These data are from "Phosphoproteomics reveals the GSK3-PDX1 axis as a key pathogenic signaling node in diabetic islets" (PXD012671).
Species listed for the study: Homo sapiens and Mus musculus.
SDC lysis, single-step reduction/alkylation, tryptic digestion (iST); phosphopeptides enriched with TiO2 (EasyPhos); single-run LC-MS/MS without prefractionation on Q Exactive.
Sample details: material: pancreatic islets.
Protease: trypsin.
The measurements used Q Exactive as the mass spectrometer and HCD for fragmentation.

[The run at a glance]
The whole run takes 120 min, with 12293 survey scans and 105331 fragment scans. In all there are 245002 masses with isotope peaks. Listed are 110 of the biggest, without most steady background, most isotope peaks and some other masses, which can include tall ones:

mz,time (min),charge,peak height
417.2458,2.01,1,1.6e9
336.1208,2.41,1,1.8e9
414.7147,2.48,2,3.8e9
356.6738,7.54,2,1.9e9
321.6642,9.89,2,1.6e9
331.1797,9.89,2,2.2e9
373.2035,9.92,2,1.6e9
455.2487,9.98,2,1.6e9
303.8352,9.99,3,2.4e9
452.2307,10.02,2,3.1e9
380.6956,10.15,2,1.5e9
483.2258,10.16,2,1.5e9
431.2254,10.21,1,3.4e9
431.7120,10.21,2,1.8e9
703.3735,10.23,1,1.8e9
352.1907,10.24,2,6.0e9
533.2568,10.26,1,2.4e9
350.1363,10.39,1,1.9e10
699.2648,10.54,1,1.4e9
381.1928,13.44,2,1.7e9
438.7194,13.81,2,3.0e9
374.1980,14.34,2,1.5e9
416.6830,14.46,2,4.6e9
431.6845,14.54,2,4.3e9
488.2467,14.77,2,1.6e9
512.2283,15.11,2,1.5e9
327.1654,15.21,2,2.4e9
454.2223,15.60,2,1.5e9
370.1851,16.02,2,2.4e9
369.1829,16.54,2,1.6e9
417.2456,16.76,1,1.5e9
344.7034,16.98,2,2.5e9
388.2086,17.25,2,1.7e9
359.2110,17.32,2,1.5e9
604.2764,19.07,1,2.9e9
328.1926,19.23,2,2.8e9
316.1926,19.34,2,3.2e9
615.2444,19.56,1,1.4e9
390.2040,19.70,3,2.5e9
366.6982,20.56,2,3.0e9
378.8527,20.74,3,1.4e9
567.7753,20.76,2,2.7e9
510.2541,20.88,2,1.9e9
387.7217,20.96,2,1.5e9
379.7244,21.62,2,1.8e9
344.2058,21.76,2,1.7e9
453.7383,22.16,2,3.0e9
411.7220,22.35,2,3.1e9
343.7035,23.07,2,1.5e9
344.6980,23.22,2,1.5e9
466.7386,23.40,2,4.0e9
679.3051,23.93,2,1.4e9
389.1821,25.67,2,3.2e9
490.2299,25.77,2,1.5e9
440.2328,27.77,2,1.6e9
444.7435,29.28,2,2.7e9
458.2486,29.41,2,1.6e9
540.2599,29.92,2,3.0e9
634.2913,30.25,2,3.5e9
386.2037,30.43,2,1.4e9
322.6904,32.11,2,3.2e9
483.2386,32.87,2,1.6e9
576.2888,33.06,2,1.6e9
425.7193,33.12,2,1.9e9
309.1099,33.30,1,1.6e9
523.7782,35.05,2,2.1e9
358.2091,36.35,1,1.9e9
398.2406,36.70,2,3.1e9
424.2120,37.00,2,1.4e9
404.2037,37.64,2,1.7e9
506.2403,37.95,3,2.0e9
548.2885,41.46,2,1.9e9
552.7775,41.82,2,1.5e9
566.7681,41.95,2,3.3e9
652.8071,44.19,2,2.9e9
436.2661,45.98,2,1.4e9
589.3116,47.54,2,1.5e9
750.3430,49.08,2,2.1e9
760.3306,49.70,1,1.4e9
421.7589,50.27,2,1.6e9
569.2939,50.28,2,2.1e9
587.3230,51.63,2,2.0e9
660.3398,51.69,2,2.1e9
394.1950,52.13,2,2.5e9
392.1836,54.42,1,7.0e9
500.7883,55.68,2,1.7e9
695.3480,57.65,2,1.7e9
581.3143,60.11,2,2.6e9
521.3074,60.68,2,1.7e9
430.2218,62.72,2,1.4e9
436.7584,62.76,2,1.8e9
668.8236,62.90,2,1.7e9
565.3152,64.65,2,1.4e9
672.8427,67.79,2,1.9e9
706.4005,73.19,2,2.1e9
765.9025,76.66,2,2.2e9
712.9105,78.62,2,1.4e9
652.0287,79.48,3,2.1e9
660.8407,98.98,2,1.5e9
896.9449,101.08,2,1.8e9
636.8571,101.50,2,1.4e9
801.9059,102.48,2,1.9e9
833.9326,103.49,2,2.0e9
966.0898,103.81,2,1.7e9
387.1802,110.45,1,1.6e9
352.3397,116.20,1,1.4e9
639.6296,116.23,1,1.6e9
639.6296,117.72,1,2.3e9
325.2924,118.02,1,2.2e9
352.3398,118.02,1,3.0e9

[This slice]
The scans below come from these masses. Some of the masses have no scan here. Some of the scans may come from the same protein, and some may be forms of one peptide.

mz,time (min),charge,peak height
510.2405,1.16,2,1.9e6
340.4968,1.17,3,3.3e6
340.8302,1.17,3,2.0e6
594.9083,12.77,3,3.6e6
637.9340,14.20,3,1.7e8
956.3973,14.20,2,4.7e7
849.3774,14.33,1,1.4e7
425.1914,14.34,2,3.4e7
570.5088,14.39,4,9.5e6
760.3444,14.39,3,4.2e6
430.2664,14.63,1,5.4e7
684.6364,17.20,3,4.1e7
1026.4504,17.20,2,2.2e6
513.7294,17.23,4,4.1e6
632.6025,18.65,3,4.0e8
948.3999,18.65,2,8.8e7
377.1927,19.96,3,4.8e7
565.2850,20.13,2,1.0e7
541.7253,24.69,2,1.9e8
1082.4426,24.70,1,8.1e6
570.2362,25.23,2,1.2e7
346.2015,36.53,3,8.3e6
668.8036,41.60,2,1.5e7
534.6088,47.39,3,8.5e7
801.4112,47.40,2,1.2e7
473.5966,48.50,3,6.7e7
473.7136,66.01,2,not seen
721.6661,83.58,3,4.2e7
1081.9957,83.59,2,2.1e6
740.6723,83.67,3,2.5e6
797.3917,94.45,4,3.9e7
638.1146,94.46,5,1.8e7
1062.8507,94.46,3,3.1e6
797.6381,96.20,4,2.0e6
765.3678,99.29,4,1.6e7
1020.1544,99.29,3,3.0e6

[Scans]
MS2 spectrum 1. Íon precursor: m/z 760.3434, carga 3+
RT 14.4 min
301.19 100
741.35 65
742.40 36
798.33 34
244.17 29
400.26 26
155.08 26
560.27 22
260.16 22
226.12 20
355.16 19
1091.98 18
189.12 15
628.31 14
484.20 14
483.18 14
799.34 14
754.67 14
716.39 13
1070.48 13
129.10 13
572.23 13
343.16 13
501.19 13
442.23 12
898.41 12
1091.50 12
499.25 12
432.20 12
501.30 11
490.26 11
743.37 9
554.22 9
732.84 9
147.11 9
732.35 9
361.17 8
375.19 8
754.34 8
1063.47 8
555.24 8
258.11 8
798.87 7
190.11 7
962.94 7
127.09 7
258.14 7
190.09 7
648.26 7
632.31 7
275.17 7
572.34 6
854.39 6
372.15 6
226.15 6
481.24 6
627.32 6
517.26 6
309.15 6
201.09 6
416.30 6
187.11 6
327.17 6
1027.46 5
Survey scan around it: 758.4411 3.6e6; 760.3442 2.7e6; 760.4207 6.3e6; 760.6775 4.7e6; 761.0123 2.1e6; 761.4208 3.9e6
Top candidate: PGAEEAQDPEGKGEQEHSQQK
How sure: firm
Fragment ions:
- a2, 127.09
- y1-H2O, 129.10
- y1, 147.11
- b2, 155.08
- b3, 226.12
- y2-NH3, 258.14
- y2, 275.17
- a4, 327.17
- b4, 355.16
- b5, 484.20
- y4, 490.26
- b6, 555.24
- y5, 627.32
- y11++, 628.31
- y13-H2O++, 732.35
- y13-NH3++, 732.84
- y13++, 741.35
- precursor-H2O+++, 754.34
- precursor-NH3+++, 754.67
- b8, 798.33
- y14++, 798.87
- y15-NH3++, 854.39
- y16++, 898.41
- y17++, 962.94
- y18++, 1027.46
- y9, 1070.48
- y20++, 1091.50

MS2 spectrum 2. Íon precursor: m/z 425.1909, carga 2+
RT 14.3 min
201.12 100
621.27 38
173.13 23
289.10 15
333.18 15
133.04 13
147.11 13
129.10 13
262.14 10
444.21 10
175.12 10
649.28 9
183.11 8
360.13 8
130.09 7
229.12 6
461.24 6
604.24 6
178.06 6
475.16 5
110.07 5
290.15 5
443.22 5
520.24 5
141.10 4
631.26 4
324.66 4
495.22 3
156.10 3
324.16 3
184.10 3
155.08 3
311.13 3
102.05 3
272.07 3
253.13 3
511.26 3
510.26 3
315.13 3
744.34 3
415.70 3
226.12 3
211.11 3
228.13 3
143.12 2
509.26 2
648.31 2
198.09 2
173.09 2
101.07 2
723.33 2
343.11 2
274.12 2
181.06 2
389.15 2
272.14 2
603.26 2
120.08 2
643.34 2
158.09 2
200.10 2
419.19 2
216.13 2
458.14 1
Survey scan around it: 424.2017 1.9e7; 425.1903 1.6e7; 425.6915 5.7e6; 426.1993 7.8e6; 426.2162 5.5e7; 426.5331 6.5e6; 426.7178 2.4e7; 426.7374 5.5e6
Top candidate: DLC[Carbamidomethyl]QADK
How sure: firm
Fragment ions:
- immonium Q, 101.07
- y1-H2O, 129.10
- y1-NH3, 130.09
- immonium C(cam), 133.04
- y1, 147.11
- internal QA, 200.10
- a2, 201.12
- b2-H2O, 211.11
- b2, 229.12
- y2, 262.14
- internal LC[Carbamidomethyl], 274.12
- internal C[Carbamidomethyl]Q, 289.10
- y5++, 311.13
- internal QAD, 315.13
- y3, 333.18
- internal C[Carbamidomethyl]QA, 360.13
- b3, 389.15
- y4-H2O, 443.22
- y4-NH3, 444.21
- y4, 461.24
- internal C[Carbamidomethyl]QAD, 475.16
- y5-H2O, 603.26
- y5-NH3, 604.24
- y5, 621.27

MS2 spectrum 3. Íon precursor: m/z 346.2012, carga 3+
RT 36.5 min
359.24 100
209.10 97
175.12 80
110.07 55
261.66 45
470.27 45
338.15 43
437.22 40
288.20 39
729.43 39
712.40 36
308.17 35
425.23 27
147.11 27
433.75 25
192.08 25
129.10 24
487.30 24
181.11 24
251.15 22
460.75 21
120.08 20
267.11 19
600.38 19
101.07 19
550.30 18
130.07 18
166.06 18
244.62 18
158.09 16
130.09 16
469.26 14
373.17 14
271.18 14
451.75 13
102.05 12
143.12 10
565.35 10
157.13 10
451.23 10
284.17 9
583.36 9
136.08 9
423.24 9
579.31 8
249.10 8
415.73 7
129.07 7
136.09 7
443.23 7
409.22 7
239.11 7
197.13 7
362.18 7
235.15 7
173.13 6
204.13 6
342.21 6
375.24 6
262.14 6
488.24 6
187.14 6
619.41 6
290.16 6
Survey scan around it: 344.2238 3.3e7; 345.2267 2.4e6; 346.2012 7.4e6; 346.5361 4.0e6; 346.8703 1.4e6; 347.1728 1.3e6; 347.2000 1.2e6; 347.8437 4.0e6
Top candidate: VAHQ[Deamidated]LQALR
How sure: firm
Fragment ions:
- immonium Q, 101.07
- immonium H, 110.07
- a2, 143.12
- y1-NH3, 158.09
- y1, 175.12
- internal AH-CO, 181.11
- internal AH, 209.10
- internal HQ[Deamidated]-CO, 239.11
- internal HQ[Deamidated], 267.11
- y2-NH3, 271.18
- y2, 288.20
- b3-H2O, 290.16
- b3, 308.17
- internal AHQ[Deamidated], 338.15
- y3-NH3, 342.21
- y3, 359.24
- a4, 409.22
- y7-NH3++, 425.23
- y7++, 433.75
- b4, 437.22
- internal AHQ[Deamidated]L, 451.23
- y8-NH3++, 460.75
- y8++, 469.26
- y4-NH3, 470.27
- y4, 487.30
- b5, 550.30
- y5-NH3, 583.36
- y5, 600.38
- y6-NH3, 712.40
- y6, 729.43

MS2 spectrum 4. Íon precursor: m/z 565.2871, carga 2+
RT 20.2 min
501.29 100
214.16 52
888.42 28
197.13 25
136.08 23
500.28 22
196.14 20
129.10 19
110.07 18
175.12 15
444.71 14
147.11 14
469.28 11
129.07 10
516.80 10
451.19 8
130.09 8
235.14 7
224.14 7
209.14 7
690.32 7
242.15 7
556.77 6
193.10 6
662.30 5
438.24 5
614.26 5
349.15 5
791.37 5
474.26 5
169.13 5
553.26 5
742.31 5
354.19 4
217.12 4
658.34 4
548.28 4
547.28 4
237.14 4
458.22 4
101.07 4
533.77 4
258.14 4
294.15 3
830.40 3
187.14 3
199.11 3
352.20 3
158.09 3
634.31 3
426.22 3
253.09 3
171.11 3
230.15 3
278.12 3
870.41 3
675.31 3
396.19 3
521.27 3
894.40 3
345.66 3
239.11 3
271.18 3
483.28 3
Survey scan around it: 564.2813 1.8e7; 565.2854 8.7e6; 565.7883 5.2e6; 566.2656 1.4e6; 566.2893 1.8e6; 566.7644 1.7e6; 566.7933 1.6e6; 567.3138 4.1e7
Top candidate: QIPTHDYQK
How sure: firm
Fragment ions:
- a1, 101.07
- immonium H, 110.07
- y1-H2O, 129.10
- y1-NH3, 130.09
- immonium Y, 136.08
- y1, 147.11
- a2, 214.16
- b2-H2O, 224.14
- b2, 242.15
- y2-NH3, 258.14
- y5++, 345.66
- y6++, 396.19
- y3, 438.24
- y7++, 444.71
- internal PTHD, 451.19
- y4, 553.26
- precursor-NH3++, 556.77
- internal PTHDY, 614.26
- b6-NH3, 675.31
- y5, 690.32
- internal PTHDYQ, 742.31
- y6, 791.37
- y7-H2O, 870.41
- y7, 888.42

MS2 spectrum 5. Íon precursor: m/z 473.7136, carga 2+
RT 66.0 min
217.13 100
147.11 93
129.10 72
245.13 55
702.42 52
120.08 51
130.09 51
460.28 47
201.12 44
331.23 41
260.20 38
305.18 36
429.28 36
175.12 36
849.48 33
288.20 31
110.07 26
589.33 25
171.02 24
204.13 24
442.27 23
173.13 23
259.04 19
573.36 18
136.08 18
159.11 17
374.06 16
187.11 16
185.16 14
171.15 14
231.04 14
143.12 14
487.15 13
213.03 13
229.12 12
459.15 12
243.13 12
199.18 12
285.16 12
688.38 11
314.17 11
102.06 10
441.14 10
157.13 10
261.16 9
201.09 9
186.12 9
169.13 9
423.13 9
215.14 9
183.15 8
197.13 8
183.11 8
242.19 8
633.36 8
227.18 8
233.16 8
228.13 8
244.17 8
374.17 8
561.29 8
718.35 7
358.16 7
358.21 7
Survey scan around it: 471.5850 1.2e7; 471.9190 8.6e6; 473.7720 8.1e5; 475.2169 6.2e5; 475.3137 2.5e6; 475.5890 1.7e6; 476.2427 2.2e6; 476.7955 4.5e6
Top candidate: C[Pyro-carbamidomethyl]DDLEALK
How sure: fair
Fragment ions:
- immonium E, 102.06
- y1-H2O, 129.10
- y1-NH3, 130.09
- y1, 147.11
- a2, 231.04
- y2-H2O, 242.19
- b2, 259.04
- y2, 260.20
- internal LEA, 314.17
- y3, 331.23
- internal DLE, 358.16
- b3, 374.06
- y4-H2O, 442.27
- a4, 459.15
- y4, 460.28
- b4, 487.15
- y5, 573.36
- y6, 688.38

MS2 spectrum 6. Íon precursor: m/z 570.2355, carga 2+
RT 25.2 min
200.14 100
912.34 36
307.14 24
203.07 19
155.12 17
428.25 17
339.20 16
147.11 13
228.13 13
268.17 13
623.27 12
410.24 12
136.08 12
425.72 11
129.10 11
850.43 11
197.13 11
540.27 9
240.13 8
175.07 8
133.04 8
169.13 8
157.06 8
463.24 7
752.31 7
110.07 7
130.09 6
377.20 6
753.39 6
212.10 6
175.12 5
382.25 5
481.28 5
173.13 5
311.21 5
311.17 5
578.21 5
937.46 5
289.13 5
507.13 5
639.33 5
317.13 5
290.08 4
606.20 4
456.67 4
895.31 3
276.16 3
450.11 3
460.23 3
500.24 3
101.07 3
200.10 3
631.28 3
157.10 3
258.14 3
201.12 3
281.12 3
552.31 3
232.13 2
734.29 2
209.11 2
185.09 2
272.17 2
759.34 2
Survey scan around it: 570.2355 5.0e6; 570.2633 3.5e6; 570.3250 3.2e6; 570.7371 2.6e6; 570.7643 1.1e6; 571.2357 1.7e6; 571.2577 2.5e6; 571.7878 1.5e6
Top candidate: [Carbamidomethyl]-GIC[Carbamidomethyl]EC[Carbamidomethyl]GVC[Carbamidomethyl]K
How sure: fair
Fragment ions:
- y1-H2O, 129.10
- y1-NH3, 130.09
- immonium C(cam), 133.04
- y1, 147.11
- internal GV, 157.10
- a2, 200.14
- b2, 228.13
- y2-H2O, 289.13
- internal C[Carbamidomethyl]E, 290.08
- y2, 307.14
- internal C[Carbamidomethyl]GV, 317.13
- internal C[Carbamidomethyl]EC[Carbamidomethyl], 450.11
- y7++, 456.67
- y4, 463.24
- internal C[Carbamidomethyl]EC[Carbamidomethyl]G, 507.13
- y5, 623.27
- y6-H2O, 734.29
- y6, 752.31
- y7-NH3, 895.31
- y7, 912.34

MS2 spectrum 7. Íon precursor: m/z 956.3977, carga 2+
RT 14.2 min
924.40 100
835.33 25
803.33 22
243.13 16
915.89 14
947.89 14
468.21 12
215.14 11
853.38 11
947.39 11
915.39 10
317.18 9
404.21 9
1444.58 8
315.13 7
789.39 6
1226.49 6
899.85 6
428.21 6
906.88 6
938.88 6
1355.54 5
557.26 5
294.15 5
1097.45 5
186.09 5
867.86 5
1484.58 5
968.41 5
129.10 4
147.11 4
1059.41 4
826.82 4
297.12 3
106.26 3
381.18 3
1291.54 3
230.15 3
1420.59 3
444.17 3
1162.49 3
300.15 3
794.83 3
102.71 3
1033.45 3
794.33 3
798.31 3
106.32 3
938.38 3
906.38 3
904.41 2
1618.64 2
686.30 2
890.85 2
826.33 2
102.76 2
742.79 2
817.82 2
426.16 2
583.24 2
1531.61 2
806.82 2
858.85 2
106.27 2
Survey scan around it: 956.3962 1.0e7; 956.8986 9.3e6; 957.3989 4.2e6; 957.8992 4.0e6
Top candidate: LEGQEEEEDNRDSSM[Oxidation]K
How sure: firm
Fragment ions:
- y1-H2O, 129.10
- y1, 147.11
- internal GQ, 186.09
- a2, 215.14
- y2-CH4SO, 230.15
- b2, 243.13
- y2, 294.15
- internal EGQ-H2O, 297.12
- b3, 300.15
- internal EGQ, 315.13
- y3-CH4SO, 317.18
- y3, 381.18
- y4-CH4SO, 404.21
- b4, 428.21
- internal EGQE, 444.17
- y4, 468.21
- b5, 557.26
- y5, 583.24
- b6, 686.30
- y12++, 742.79
- y7-CH4SO, 789.39
- b7-NH3, 798.31
- y14-CH4SO++, 803.33
- y13++, 806.82
- y14-H2O++, 826.33
- y14-NH3++, 826.82
- y14++, 835.33
- y7, 853.38
- y15-CH4SO++, 867.86
- y15-H2O++, 890.85
- y15++, 899.85
- y8-CH4SO, 904.41
- precursor-CH4SO++, 924.40
- precursor-H2O++, 947.39
- precursor-NH3++, 947.89
- y8, 968.41
- y9-CH4SO, 1033.45
- b9, 1059.41
- y9, 1097.45
- y10-CH4SO, 1162.49
- y10, 1226.49
- y11-CH4SO, 1291.54
- y11, 1355.54
- y12-CH4SO, 1420.59
- b12, 1444.58
- y12, 1484.58
- b13, 1531.61
- b14, 1618.64

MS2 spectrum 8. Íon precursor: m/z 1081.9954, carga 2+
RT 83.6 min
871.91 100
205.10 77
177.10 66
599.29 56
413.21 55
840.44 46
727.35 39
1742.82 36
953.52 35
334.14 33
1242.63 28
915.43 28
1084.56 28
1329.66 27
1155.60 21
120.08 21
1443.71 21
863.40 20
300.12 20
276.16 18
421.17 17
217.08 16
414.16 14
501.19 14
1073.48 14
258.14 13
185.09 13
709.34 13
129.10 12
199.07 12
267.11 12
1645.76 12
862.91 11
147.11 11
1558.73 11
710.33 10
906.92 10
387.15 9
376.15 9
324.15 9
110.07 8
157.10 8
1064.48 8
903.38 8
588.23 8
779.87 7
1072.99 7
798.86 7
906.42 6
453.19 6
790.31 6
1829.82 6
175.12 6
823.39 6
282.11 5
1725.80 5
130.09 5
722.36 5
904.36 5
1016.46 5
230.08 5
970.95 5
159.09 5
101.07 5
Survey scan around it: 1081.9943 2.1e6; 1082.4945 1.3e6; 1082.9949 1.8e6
Top candidate: GFESPSDNSSAMLLQWHEK
How sure: firm
Fragment ions:
- immonium Q, 101.07
- immonium H, 110.07
- immonium F, 120.08
- y1-H2O, 129.10
- y1-NH3, 130.09
- y1, 147.11
- internal SP-CO, 157.10
- immonium W, 159.09
- a2, 177.10
- internal SP, 185.09
- internal ES-H2O, 199.07
- b2, 205.10
- internal ES, 217.08
- internal DN, 230.08
- y2-H2O, 258.14
- internal HE, 267.11
- y2, 276.16
- internal PSD-H2O, 282.11
- internal PSD, 300.12
- internal WH, 324.15
- b3, 334.14
- internal SPSD, 387.15
- y3, 413.21
- internal PSDN, 414.16
- b4, 421.17
- internal WHE, 453.19
- internal PSDNS, 501.19
- internal PSDNSS, 588.23
- y4, 599.29
- y5-H2O, 709.34
- y5-NH3, 710.33
- y12++, 722.36
- y5, 727.35
- y13++, 779.87
- y14++, 823.39
- y6, 840.44
- y15-H2O++, 862.91
- y15-NH3++, 863.40
- y15++, 871.91
- y16-H2O++, 906.42
- y16-NH3++, 906.92
- y16++, 915.43
- y7, 953.52
- y17-H2O++, 970.95
- precursor-H2O++, 1072.99
- precursor-NH3++, 1073.48
- y8, 1084.56
- y9, 1155.60
- y10, 1242.63
- y11, 1329.66
- y12, 1443.71
- y13, 1558.73
- y14, 1645.76
- y15-NH3, 1725.80
- y15, 1742.82

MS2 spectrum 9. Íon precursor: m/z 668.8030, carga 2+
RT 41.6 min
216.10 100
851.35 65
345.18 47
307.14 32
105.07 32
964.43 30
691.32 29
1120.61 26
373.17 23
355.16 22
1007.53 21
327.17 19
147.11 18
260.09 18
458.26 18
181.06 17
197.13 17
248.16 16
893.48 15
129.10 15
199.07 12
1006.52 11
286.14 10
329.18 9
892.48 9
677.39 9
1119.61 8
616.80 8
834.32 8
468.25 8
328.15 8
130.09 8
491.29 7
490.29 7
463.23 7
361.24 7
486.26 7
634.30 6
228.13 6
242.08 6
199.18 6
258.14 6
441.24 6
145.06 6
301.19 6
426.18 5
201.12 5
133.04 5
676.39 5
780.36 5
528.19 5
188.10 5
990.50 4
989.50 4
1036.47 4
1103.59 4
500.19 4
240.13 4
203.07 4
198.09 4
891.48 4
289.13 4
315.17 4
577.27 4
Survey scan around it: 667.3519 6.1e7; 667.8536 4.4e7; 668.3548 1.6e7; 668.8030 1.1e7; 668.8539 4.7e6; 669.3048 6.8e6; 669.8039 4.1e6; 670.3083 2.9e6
Top candidate: SN[Deamidated]GLIC[Carbamidomethyl]GGNGVC[Carbamidomethyl]K
How sure: firm
Fragment ions:
- y1-H2O, 129.10
- y1-NH3, 130.09
- immonium C(cam), 133.04
- y1, 147.11
- b2, 203.07
- b3-H2O, 242.08
- b3, 260.09
- internal N[Deamidated]GL, 286.14
- y2-H2O, 289.13
- y2, 307.14
- a4, 345.18
- b4-H2O, 355.16
- b4, 373.17
- y8++, 426.18
- a5, 458.26
- y4, 463.23
- b5-H2O, 468.25
- b5, 486.26
- y5, 577.27
- y6, 634.30
- y7, 691.32
- y8-NH3, 834.32
- y8, 851.35
- y9, 964.43

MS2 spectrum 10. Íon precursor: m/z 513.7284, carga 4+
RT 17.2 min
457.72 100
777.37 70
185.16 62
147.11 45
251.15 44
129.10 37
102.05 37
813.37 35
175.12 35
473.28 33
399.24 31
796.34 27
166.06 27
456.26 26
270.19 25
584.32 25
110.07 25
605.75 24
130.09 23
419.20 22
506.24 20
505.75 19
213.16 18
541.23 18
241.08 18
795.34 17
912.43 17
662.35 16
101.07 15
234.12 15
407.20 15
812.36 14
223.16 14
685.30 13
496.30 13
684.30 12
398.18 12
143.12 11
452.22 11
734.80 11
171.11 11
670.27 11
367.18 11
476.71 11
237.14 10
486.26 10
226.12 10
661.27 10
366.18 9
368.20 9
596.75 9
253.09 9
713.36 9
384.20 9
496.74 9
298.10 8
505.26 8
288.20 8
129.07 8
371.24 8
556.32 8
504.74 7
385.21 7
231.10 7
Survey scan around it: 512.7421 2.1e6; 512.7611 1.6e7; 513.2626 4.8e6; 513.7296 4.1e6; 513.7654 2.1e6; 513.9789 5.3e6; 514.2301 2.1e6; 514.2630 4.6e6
Top candidate: RLEGQEEEEDNRDSSMK
How sure: firm
Fragment ions:
- immonium Q, 101.07
- immonium E, 102.05
- y1-H2O, 129.10
- y1-NH3, 130.09
- y1, 147.11
- b2, 270.19
- a3, 371.24
- b3, 399.24
- y7++, 419.20
- y4, 452.22
- b4, 456.26
- y8++, 476.71
- y9++, 541.23
- a5, 556.32
- b5, 584.32
- y10-H2O++, 596.75
- y10++, 605.75
- y11-H2O++, 661.27
- y11++, 670.27
- b6, 713.36
- y12++, 734.80

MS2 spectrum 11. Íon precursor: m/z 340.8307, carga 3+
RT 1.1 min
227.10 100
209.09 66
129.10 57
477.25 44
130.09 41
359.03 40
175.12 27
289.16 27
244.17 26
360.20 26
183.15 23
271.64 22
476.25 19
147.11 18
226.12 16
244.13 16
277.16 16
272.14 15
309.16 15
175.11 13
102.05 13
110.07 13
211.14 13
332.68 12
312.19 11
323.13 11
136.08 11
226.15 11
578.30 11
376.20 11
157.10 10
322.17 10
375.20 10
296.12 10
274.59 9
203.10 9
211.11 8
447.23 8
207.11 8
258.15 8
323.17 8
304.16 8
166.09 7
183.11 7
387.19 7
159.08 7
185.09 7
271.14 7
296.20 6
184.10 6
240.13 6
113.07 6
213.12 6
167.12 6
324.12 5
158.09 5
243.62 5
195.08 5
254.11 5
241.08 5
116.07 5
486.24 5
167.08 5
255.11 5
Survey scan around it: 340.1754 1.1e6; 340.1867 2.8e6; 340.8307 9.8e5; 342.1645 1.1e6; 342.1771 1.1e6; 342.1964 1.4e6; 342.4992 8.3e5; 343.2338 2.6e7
Top candidate: KEEEGSANR picked at isotope +1
How sure: firm
Fragment ions:
- immonium E, 102.05
- y1-NH3, 158.09
- y1, 175.12
- b3-H2O++, 185.09
- b2-H2O, 240.13
- y5-H2O++, 243.62
- b2, 258.15
- y2-NH3, 272.14
- y2, 289.16
- y3, 360.20
- b3, 387.19
- y4, 447.23
- y5-H2O, 486.24

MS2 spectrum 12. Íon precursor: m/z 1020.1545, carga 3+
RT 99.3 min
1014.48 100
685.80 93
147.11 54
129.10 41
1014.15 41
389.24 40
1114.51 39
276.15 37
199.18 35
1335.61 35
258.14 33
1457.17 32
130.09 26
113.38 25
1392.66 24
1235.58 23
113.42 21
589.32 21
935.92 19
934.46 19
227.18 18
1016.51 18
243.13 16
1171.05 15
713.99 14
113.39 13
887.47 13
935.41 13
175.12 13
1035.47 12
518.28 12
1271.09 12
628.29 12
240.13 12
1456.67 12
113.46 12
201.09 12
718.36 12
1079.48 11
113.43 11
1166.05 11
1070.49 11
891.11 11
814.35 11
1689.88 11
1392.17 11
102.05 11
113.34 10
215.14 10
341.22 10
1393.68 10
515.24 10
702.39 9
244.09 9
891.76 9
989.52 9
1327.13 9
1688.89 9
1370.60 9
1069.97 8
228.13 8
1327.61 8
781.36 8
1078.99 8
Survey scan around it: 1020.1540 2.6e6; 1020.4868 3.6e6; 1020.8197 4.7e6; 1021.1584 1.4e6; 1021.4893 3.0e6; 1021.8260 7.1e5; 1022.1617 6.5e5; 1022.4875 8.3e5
Top candidate: EEEGSANRRPEDQELESLSAIEAELEK
How sure: firm
Fragment ions:
- a1, 102.05
- y1-H2O, 129.10
- y1-NH3, 130.09
- y1, 147.11
- internal EA, 201.09
- internal EL-CO, 215.14
- internal EL, 243.13
- internal DQ, 244.09
- y2-H2O, 258.14
- y2, 276.15
- y3, 389.24
- b9++, 515.24
- y4, 518.28
- y5, 589.32
- b11++, 628.29
- b12++, 685.80
- y6, 718.36
- b14++, 814.35
- y24+++, 891.11
- b16++, 935.41
- b16++ isotope, 935.92
- y9, 989.52
- precursor-H2O+++, 1014.15
- precursor-NH3+++, 1014.48
- b18++, 1035.47
- b19-H2O++, 1069.97
- b19-NH3++, 1070.49
- b19++, 1078.99
- b20++, 1114.51
- b21++, 1171.05
- b22++, 1235.58
- b23++, 1271.09
- b24++, 1335.61
- b12, 1370.60
- b25++, 1392.17
- b26++, 1456.67
- b26++ isotope, 1457.17
- y15, 1688.89
- y15 isotope, 1689.88

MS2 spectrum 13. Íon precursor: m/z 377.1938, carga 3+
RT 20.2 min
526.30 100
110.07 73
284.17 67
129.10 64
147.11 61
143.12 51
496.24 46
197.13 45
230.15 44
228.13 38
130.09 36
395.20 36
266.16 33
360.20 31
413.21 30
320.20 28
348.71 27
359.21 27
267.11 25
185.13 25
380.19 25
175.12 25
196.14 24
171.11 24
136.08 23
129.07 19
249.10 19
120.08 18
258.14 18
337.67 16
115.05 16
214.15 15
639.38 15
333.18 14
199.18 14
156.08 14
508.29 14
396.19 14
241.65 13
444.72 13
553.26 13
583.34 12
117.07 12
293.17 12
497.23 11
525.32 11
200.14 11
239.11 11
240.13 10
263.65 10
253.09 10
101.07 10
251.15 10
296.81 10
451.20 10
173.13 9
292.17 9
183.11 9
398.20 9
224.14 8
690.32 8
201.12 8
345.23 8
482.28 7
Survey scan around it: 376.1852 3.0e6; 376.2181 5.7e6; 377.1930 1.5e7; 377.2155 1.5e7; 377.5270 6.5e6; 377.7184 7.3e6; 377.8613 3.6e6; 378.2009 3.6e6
Same neutral mass as scan 4, in a different charge state and at about the same time. Shared peaks include that scan's y1, y4, y5, y6++ and y7++.
Top candidate: QIPTHDYQK
How sure: firm
Fragment ions:
- a1, 101.07
- immonium H, 110.07
- y1-H2O, 129.10
- y1-NH3, 130.09
- immonium Y, 136.08
- y1, 147.11
- a2, 214.15
- b2-H2O, 224.14
- y2-NH3, 258.14
- y7+++, 296.81
- b6-H2O++, 337.67
- y6++, 396.19
- y7++, 444.72
- internal PTHD, 451.20
- y4, 553.26
- y5, 690.32

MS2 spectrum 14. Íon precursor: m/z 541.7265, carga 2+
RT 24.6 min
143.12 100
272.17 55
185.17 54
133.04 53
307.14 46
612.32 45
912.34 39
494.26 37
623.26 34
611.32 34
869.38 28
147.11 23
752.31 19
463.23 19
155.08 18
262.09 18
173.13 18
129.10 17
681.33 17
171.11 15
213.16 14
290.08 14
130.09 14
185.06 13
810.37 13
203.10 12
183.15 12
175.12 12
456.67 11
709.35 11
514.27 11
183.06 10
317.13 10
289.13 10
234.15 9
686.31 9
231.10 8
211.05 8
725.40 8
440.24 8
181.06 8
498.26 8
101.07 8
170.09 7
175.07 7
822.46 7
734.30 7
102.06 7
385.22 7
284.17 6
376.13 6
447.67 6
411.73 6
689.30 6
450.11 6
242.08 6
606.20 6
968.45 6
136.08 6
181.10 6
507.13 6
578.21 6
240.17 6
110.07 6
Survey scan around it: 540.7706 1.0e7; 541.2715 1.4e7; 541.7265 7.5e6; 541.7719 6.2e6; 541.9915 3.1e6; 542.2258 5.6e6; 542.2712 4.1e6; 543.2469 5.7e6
Top candidate: GIC[Carbamidomethyl]EC[Carbamidomethyl]GVC[Carbamidomethyl]K
How sure: firm
Fragment ions:
- immonium E, 102.06
- y1-H2O, 129.10
- y1-NH3, 130.09
- immonium C(cam), 133.04
- a2, 143.12
- y1, 147.11
- b2, 171.11
- y2-H2O, 289.13
- y2, 307.14
- internal C[Carbamidomethyl]GV, 317.13
- y7-H2O++, 447.67
- internal C[Carbamidomethyl]EC[Carbamidomethyl], 450.11
- y7++, 456.67
- y4, 463.23
- internal C[Carbamidomethyl]EC[Carbamidomethyl]G, 507.13
- y5, 623.26
- y6-H2O, 734.30
- y6, 752.31
- y7, 912.34

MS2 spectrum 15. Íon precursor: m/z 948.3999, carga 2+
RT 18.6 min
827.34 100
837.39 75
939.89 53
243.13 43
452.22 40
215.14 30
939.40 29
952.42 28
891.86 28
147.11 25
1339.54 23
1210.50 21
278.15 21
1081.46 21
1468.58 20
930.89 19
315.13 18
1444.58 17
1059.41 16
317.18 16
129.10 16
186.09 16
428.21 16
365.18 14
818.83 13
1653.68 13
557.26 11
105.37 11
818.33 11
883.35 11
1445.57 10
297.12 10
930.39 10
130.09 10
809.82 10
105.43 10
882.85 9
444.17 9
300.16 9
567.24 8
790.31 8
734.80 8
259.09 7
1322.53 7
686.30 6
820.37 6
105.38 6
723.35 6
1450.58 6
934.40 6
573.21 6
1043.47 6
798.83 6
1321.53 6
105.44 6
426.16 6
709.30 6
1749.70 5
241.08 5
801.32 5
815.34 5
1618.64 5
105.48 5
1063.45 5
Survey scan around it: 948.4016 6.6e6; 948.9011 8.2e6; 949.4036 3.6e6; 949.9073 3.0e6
Against scan 7, this peptide measures about 16.00 Da lighter. Shared peaks include scan 7's b3, b4, b5, b6, b9, b12, b14 and y1. Moved by the same mass: scan 7's y2 to 278.15, y3 to 365.18, y4 to 452.22, y5 to 567.24, y7 to 837.39.
Top candidate: LEGQEEEEDNRDSSMK
How sure: firm
Fragment ions:
- y1-H2O, 129.10
- y1-NH3, 130.09
- y1, 147.11
- internal GQ, 186.09
- a2, 215.14
- internal EE-H2O, 241.08
- b2, 243.13
- internal EE, 259.09
- y2, 278.15
- internal EGQ-H2O, 297.12
- b3, 300.16
- internal EGQ, 315.13
- y3, 365.18
- b4, 428.21
- internal EGQE, 444.17
- y4, 452.22
- b5, 557.26
- y5, 567.24
- b6, 686.30
- y6, 723.35
- y12++, 734.80
- y13-NH3++, 790.31
- y13++, 798.83
- b14-NH3++, 801.32
- b14++, 809.82
- b7, 815.34
- y14-H2O++, 818.33
- y14-NH3++, 818.83
- y7-NH3, 820.37
- y14++, 827.34
- y7, 837.39
- y15-H2O++, 882.85
- y15-NH3++, 883.35
- y15++, 891.86
- y8-H2O, 934.40
- precursor-H2O++, 939.40
- precursor-NH3++, 939.89
- y8, 952.42
- b9, 1059.41
- y9-H2O, 1063.45
- y9, 1081.46
- y10, 1210.50
- y11-H2O, 1321.53
- y11-H2O isotope, 1322.53
- y11, 1339.54
- b12, 1444.58
- y12-H2O, 1450.58
- y12, 1468.58
- b14, 1618.64
- y14, 1653.68
- b15, 1749.70

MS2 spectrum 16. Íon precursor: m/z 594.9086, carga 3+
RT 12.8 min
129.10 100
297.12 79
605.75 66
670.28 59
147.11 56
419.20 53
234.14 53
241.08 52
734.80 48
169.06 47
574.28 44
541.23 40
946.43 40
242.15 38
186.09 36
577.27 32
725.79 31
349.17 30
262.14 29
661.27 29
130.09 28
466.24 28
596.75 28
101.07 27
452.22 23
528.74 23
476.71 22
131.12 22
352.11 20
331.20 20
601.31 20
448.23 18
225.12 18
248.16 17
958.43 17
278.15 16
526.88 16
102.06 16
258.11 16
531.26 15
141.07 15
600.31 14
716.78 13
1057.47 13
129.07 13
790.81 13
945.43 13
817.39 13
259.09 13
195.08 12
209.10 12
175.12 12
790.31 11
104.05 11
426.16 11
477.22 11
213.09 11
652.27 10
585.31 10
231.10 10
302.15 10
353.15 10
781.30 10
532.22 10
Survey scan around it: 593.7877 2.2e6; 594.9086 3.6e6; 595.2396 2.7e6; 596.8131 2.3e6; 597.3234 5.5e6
Against scan 15, this peptide measures about 113.08 Da lighter. Shared peaks include scan 15's y1, y2, y4 and y12++.
Top candidate: EGQEEEEDNRDSSMK
How sure: firm
Fragment ions:
- immonium Q, 101.07
- a1, 102.06
- immonium M, 104.05
- y1-H2O, 129.10
- y1-NH3, 130.09
- y1, 147.11
- b2-H2O, 169.06
- internal GQ, 186.09
- internal EE-CO, 231.10
- internal EE-H2O, 241.08
- internal QE, 258.11
- internal EE, 259.09
- y2, 278.15
- b3-H2O, 297.12
- y7++, 419.20
- b4-H2O, 426.16
- y4, 452.22
- y8++, 476.71
- y9-H2O++, 532.22
- y9++, 541.23
- y10-H2O++, 596.75
- y10++, 605.75
- y11-H2O++, 661.27
- y11++, 670.28
- y12-H2O++, 725.79
- y12++, 734.80
- y13-NH3++, 790.31
- y13-NH3++ isotope, 790.81

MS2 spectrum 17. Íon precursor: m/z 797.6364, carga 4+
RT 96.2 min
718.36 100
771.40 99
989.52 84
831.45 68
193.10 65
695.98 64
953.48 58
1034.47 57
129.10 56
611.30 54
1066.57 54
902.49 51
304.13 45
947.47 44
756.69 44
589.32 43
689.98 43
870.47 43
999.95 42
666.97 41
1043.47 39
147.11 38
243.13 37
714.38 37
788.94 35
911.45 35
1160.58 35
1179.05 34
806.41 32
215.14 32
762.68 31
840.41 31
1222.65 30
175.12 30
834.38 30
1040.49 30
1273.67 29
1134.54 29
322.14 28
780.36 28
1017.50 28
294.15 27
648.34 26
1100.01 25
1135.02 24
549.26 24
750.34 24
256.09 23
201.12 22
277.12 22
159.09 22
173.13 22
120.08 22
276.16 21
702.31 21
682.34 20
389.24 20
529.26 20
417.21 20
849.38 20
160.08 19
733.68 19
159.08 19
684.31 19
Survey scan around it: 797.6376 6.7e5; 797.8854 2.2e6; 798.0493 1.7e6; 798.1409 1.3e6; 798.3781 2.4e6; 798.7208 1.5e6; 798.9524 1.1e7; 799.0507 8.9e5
Against scan 12, the neutral mass is about 129.07 Da heavier. Shared peaks include scan 12's y1, y3, y5, y6 and y9. Moved by the same mass, divided by the ion's charge: scan 12's b12++ to 750.34 (b13++ here), b16++ to 999.95 (b17++ here), b18++ to 1100.01 (b19++ here), b20++ to 1179.05 (b21++ here).
Top candidate: KEEEGSAN[Deamidated]RRPEDQELESLSAIEAELEK
How sure: fair
Fragment ions:
- y1-H2O, 129.10
- y1, 147.11
- y3, 389.24
- y5, 589.32
- b17+++, 666.97
- b12-NH3++, 684.31
- b18+++, 695.98
- y6, 718.36
- b19+++, 733.68
- b13++, 750.34
- b20+++, 762.68
- y7, 831.45
- y8, 902.49
- y9, 989.52
- b17++, 999.95
- b18-H2O++, 1034.47
- b18++, 1043.47
- b19++, 1100.01
- b20-H2O++, 1134.54
- b20-NH3++, 1135.02
- b21++, 1179.05

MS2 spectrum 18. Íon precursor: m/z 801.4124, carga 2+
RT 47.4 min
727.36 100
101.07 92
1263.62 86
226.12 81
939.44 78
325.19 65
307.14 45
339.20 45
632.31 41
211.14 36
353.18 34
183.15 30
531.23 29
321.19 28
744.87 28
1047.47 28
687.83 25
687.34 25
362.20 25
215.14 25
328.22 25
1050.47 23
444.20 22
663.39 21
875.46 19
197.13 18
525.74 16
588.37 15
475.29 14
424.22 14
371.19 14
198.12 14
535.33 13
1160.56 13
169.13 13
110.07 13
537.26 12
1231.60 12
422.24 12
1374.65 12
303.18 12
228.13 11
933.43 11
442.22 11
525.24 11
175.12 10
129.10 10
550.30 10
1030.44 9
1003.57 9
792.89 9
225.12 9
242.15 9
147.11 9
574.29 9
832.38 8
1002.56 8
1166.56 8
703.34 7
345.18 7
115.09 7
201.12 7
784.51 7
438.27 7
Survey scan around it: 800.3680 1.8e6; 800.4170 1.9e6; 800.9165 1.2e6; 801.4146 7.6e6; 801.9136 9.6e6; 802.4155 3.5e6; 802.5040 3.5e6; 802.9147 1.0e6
Top candidate: LPQPVQPDPVSHC[Carbamidomethyl]K
How sure: firm
Fragment ions:
- immonium Q, 101.07
- immonium H, 110.07
- y1-H2O, 129.10
- y1, 147.11
- internal PV-CO, 169.13
- a2, 183.15
- internal PV, 197.13
- internal PQ-CO, 198.12
- b2, 211.14
- internal PQ, 226.12
- internal VQ, 228.13
- y2, 307.14
- b3-H2O, 321.19
- internal QPV, 325.19
- b3, 339.20
- internal PQPV, 422.24
- y3, 444.20
- y9-H2O++, 525.24
- y9-NH3++, 525.74
- y4, 531.23
- b5, 535.33
- internal PVQPD, 537.26
- internal PQPVQ, 550.30
- y11++, 632.31
- b6, 663.39
- y12-H2O++, 687.34
- y12-NH3++, 687.83
- y6, 727.36
- y13++, 744.87
- precursor-NH3++, 792.89
- b8, 875.46
- y8, 939.44
- y9-NH3, 1050.47
- y10, 1166.56
- y11, 1263.62
- y12-NH3, 1374.65

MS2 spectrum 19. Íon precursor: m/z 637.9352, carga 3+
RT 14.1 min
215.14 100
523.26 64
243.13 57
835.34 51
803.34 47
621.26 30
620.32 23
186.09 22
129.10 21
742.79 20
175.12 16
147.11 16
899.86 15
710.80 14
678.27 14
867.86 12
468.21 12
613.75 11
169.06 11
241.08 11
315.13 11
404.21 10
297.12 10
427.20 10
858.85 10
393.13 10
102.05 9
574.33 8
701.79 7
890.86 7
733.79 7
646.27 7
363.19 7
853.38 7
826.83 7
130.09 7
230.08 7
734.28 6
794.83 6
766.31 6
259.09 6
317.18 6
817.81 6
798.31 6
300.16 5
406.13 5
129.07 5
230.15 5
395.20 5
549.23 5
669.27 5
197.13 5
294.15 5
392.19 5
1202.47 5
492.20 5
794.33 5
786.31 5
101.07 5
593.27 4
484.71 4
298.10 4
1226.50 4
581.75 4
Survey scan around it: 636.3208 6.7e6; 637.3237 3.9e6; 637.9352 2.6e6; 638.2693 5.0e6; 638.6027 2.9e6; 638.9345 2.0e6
Same neutral mass as scan 7, in a different charge state and at about the same time. Recurring here: that scan's y1, y2, y4, y7, y10, y12++, y14++ and y15++.
Top candidate: LEGQEEEEDNRDSSM[Oxidation]K
How sure: firm
Fragment ions:
- immonium Q, 101.07
- immonium E, 102.05
- y1-H2O, 129.10
- y1-NH3, 130.09
- y1, 147.11
- internal GQ, 186.09
- a2, 215.14
- internal DN, 230.08
- y2-CH4SO, 230.15
- internal EE-H2O, 241.08
- b2, 243.13
- internal EE, 259.09
- y2, 294.15
- internal EGQ-H2O, 297.12
- b3, 300.16
- internal EGQ, 315.13
- y3-CH4SO, 317.18
- y7-CH4SO++, 395.20
- y4-CH4SO, 404.21
- y7++, 427.20
- y4, 468.21
- y8++, 484.71
- y9++, 549.23
- y10-CH4SO++, 581.75
- y10++, 613.75
- y11-CH4SO++, 646.27
- b6-NH3, 669.27
- y11++, 678.27
- y12-CH4SO++, 710.80
- y12-H2O++, 733.79
- y12-NH3++, 734.28
- y12++, 742.79
- b13++, 766.31
- b7-NH3, 798.31
- y14-CH4SO++, 803.34
- y14-NH3++, 826.83
- y14++, 835.34
- y7, 853.38
- y15-CH4SO++, 867.86
- y15-H2O++, 890.86
- y15++, 899.86
- y10, 1226.50

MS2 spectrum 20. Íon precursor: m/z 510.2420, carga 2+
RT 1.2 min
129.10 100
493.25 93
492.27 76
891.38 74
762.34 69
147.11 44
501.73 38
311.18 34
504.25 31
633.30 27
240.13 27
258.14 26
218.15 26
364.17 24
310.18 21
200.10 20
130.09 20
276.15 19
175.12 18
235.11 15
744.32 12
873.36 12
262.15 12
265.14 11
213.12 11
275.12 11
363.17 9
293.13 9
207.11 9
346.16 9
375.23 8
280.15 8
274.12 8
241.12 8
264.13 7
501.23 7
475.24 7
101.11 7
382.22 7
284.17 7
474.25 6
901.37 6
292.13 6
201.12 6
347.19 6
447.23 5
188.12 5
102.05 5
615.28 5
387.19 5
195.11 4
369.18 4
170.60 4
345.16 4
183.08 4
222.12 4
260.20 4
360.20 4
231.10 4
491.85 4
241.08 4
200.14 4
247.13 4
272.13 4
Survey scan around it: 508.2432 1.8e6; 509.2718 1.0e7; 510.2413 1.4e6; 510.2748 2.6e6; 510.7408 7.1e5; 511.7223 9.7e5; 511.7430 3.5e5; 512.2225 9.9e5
Top candidate: KEEEGSANR
How sure: firm
Fragment ions:
- a1, 101.11
- immonium E, 102.05
- y1, 175.12
- b2-H2O, 240.13
- b2-NH3, 241.12
- b2, 258.14
- y2-NH3, 272.13
- y3, 360.20
- b3-H2O, 369.18
- b3, 387.19
- y4, 447.23
- precursor-H2O++, 501.23
- precursor-NH3++, 501.73
- y5, 504.25
- y6-H2O, 615.28
- y6, 633.30
- y7-H2O, 744.32
- y7, 762.34
- y8-H2O, 873.36
- y8, 891.38

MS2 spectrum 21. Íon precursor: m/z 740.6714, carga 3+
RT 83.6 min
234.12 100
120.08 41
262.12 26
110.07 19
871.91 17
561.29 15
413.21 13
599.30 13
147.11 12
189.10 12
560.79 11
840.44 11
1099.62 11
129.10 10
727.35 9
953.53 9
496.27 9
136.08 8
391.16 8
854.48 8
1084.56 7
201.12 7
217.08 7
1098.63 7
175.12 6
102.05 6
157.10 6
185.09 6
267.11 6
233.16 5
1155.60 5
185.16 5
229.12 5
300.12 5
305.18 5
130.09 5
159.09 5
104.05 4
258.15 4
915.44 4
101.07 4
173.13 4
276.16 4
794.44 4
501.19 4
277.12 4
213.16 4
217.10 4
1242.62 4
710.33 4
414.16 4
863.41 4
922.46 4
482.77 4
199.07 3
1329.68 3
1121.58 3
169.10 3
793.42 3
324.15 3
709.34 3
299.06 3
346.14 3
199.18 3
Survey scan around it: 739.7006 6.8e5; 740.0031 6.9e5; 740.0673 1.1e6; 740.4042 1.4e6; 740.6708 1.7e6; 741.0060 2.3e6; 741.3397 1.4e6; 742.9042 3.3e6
Against scan 8, this peptide measures about 57.02 Da heavier. The peaks in common include scan 8's y6, y7, y8, y9, y10, y11, y15++ and y16++. Shifted by that mass: that scan's b2 to 262.12, b3 to 391.16.
Top candidate: [Carbamidomethyl]-GFESPSDNSSAMLLQWHEK
How sure: fair
Fragment ions:
- immonium Q, 101.07
- immonium E, 102.05
- immonium M, 104.05
- immonium H, 110.07
- immonium F, 120.08
- y1-H2O, 129.10
- y1-NH3, 130.09
- y1, 147.11
- internal SP-CO, 157.10
- immonium W, 159.09
- internal SP, 185.09
- a2, 234.12
- y2-H2O, 258.15
- b2, 262.12
- internal HE, 267.11
- y2, 276.16
- internal FE, 277.12
- internal PSD, 300.12
- internal WH, 324.15
- b3, 391.16
- y3, 413.21
- internal PSDN, 414.16
- internal PSDNS, 501.19
- y4, 599.30
- y5-H2O, 709.34
- y5-NH3, 710.33
- y5, 727.35
- y6, 840.44
- y15-NH3++, 863.41
- y15++, 871.91
- y16++, 915.44
- y7, 953.53
- y8, 1084.56
- y9, 1155.60
- y10, 1242.62
- y11, 1329.68

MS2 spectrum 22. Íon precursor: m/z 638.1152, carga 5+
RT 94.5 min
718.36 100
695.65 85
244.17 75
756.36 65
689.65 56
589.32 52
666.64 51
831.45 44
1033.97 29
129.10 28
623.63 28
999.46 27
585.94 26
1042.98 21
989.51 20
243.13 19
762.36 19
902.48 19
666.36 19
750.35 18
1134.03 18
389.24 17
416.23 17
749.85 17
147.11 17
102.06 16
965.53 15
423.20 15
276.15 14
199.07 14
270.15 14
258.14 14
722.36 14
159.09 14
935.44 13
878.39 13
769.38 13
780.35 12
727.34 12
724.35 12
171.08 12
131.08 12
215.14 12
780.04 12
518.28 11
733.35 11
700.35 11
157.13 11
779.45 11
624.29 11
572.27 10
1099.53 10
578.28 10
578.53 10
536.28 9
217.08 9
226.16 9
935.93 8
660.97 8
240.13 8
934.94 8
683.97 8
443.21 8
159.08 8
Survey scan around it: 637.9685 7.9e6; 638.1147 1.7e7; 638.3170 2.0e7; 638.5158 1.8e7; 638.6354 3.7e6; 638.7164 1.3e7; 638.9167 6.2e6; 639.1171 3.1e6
Compared with scan 12, this peptide measures about 128.10 Da heavier. Recurring here: scan 12's y1, y2, y3, y4, y5, y6 and y9. Shifted by that mass, divided by the ion's charge: that scan's b12++ to 749.85 (b13++ here), b14++ to 878.39 (b15++ here), b16++ to 999.46 (b17++ here), b18++ to 1099.53 (b19++ here).
Top candidate: KEEEGSANRRPEDQELESLSAIEAELEK
How sure: firm
Fragment ions:
- immonium E, 102.06
- y1-H2O, 129.10
- internal SA-CO, 131.08
- y1, 147.11
- internal SA, 159.08
- internal ES-H2O, 199.07
- internal EL-CO, 215.14
- internal ES, 217.08
- b2-H2O, 240.13
- internal EL, 243.13
- b2, 258.14
- y2, 276.15
- y3, 389.24
- y7++, 416.23
- internal IEAE, 443.21
- y4, 518.28
- b15+++, 585.94
- y5, 589.32
- b16+++, 623.63
- b17+++, 666.64
- b18+++, 695.65
- y6-H2O, 700.35
- y6, 718.36
- b19+++, 733.35
- b13++, 749.85
- b13++ isotope, 750.35
- b20+++, 762.36
- y7, 831.45
- b15++, 878.39
- y8, 902.48
- b16++, 934.94
- b16++ isotope, 935.44
- y9, 989.51
- b17++, 999.46
- b18-H2O++, 1033.97
- b18++, 1042.98
- b19++, 1099.53
- b20-H2O++, 1134.03

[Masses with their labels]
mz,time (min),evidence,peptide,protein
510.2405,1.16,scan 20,KEEEGSANR,CHGA
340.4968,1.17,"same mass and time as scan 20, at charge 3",KEEEGSANR,CHGA
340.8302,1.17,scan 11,KEEEGSANR picked at isotope +1,CHGA
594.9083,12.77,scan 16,EGQEEEEDNRDSSMK,CHGA
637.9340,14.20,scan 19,LEGQEEEEDNRDSSM[Oxidation]K,CHGA
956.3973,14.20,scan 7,LEGQEEEEDNRDSSM[Oxidation]K,CHGA
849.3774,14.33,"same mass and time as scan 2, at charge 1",DLC[Carbamidomethyl]QADK,GALE
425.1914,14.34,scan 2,DLC[Carbamidomethyl]QADK,GALE
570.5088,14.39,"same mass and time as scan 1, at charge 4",PGAEEAQDPEGKGEQEHSQQK,CHGA
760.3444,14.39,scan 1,PGAEEAQDPEGKGEQEHSQQK,CHGA
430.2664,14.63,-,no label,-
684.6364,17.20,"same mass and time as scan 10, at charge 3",RLEGQEEEEDNRDSSMK,CHGA
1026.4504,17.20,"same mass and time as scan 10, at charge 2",RLEGQEEEEDNRDSSMK,CHGA
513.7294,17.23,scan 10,RLEGQEEEEDNRDSSMK,CHGA
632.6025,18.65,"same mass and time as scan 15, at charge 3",LEGQEEEEDNRDSSMK,CHGA
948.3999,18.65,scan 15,LEGQEEEEDNRDSSMK,CHGA
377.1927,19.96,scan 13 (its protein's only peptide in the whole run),QIPTHDYQK,RNF167 (rests on one peptide)
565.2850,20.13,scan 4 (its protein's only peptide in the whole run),QIPTHDYQK,RNF167 (rests on one peptide)
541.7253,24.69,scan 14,GIC[Carbamidomethyl]EC[Carbamidomethyl]GVC[Carbamidomethyl]K,ITGB1
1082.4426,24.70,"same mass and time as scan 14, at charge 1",GIC[Carbamidomethyl]EC[Carbamidomethyl]GVC[Carbamidomethyl]K,ITGB1
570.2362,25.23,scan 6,[Carbamidomethyl]-GIC[Carbamidomethyl]EC[Carbamidomethyl]GVC[Carbamidomethyl]K (uncertain),"ITGB1, if the peptide is right"
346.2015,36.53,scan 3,VAHQ[Deamidated]LQALR,CHGA
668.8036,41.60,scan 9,SN[Deamidated]GLIC[Carbamidomethyl]GGNGVC[Carbamidomethyl]K,ITGB1
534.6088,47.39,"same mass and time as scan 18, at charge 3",LPQPVQPDPVSHC[Carbamidomethyl]K,ITGB1
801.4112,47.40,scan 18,LPQPVQPDPVSHC[Carbamidomethyl]K,ITGB1
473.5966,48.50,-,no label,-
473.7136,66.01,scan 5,C[Pyro-carbamidomethyl]DDLEALK (uncertain),"ITGB1, if the peptide is right"
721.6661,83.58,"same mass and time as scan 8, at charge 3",GFESPSDNSSAMLLQWHEK,ARPC5
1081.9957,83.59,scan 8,GFESPSDNSSAMLLQWHEK,ARPC5
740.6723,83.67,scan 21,[Carbamidomethyl]-GFESPSDNSSAMLLQWHEK (uncertain),"ARPC5, if the peptide is right"
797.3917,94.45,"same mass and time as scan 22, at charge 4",KEEEGSANRRPEDQELESLSAIEAELEK,CHGA
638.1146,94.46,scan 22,KEEEGSANRRPEDQELESLSAIEAELEK,CHGA
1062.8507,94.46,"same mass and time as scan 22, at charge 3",KEEEGSANRRPEDQELESLSAIEAELEK,CHGA
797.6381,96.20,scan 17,KEEEGSAN[Deamidated]RRPEDQELESLSAIEAELEK (uncertain),"CHGA, if the peptide is right"
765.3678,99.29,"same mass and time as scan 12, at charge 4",EEEGSANRRPEDQELESLSAIEAELEK,CHGA
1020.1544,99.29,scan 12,EEEGSANRRPEDQELESLSAIEAELEK,CHGA

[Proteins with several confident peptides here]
- Scans 1, 3, 7, 10, 11, 12, 15, 16, 19, 20 and 22: 8 peptides of Chromogranin-A (CHGA, P10645). These scans cover residues 283-303, 357-373 and 419-455 of its 457 residues. Scan 17 may belong here too.
- Scans 9, 14 and 18: 3 peptides of Integrin beta-1 (ITGB1, P05556). These scans cover residues 563-575, 611-619 and 679-692 of its 798 residues. Scans 5 and 6 may belong here too.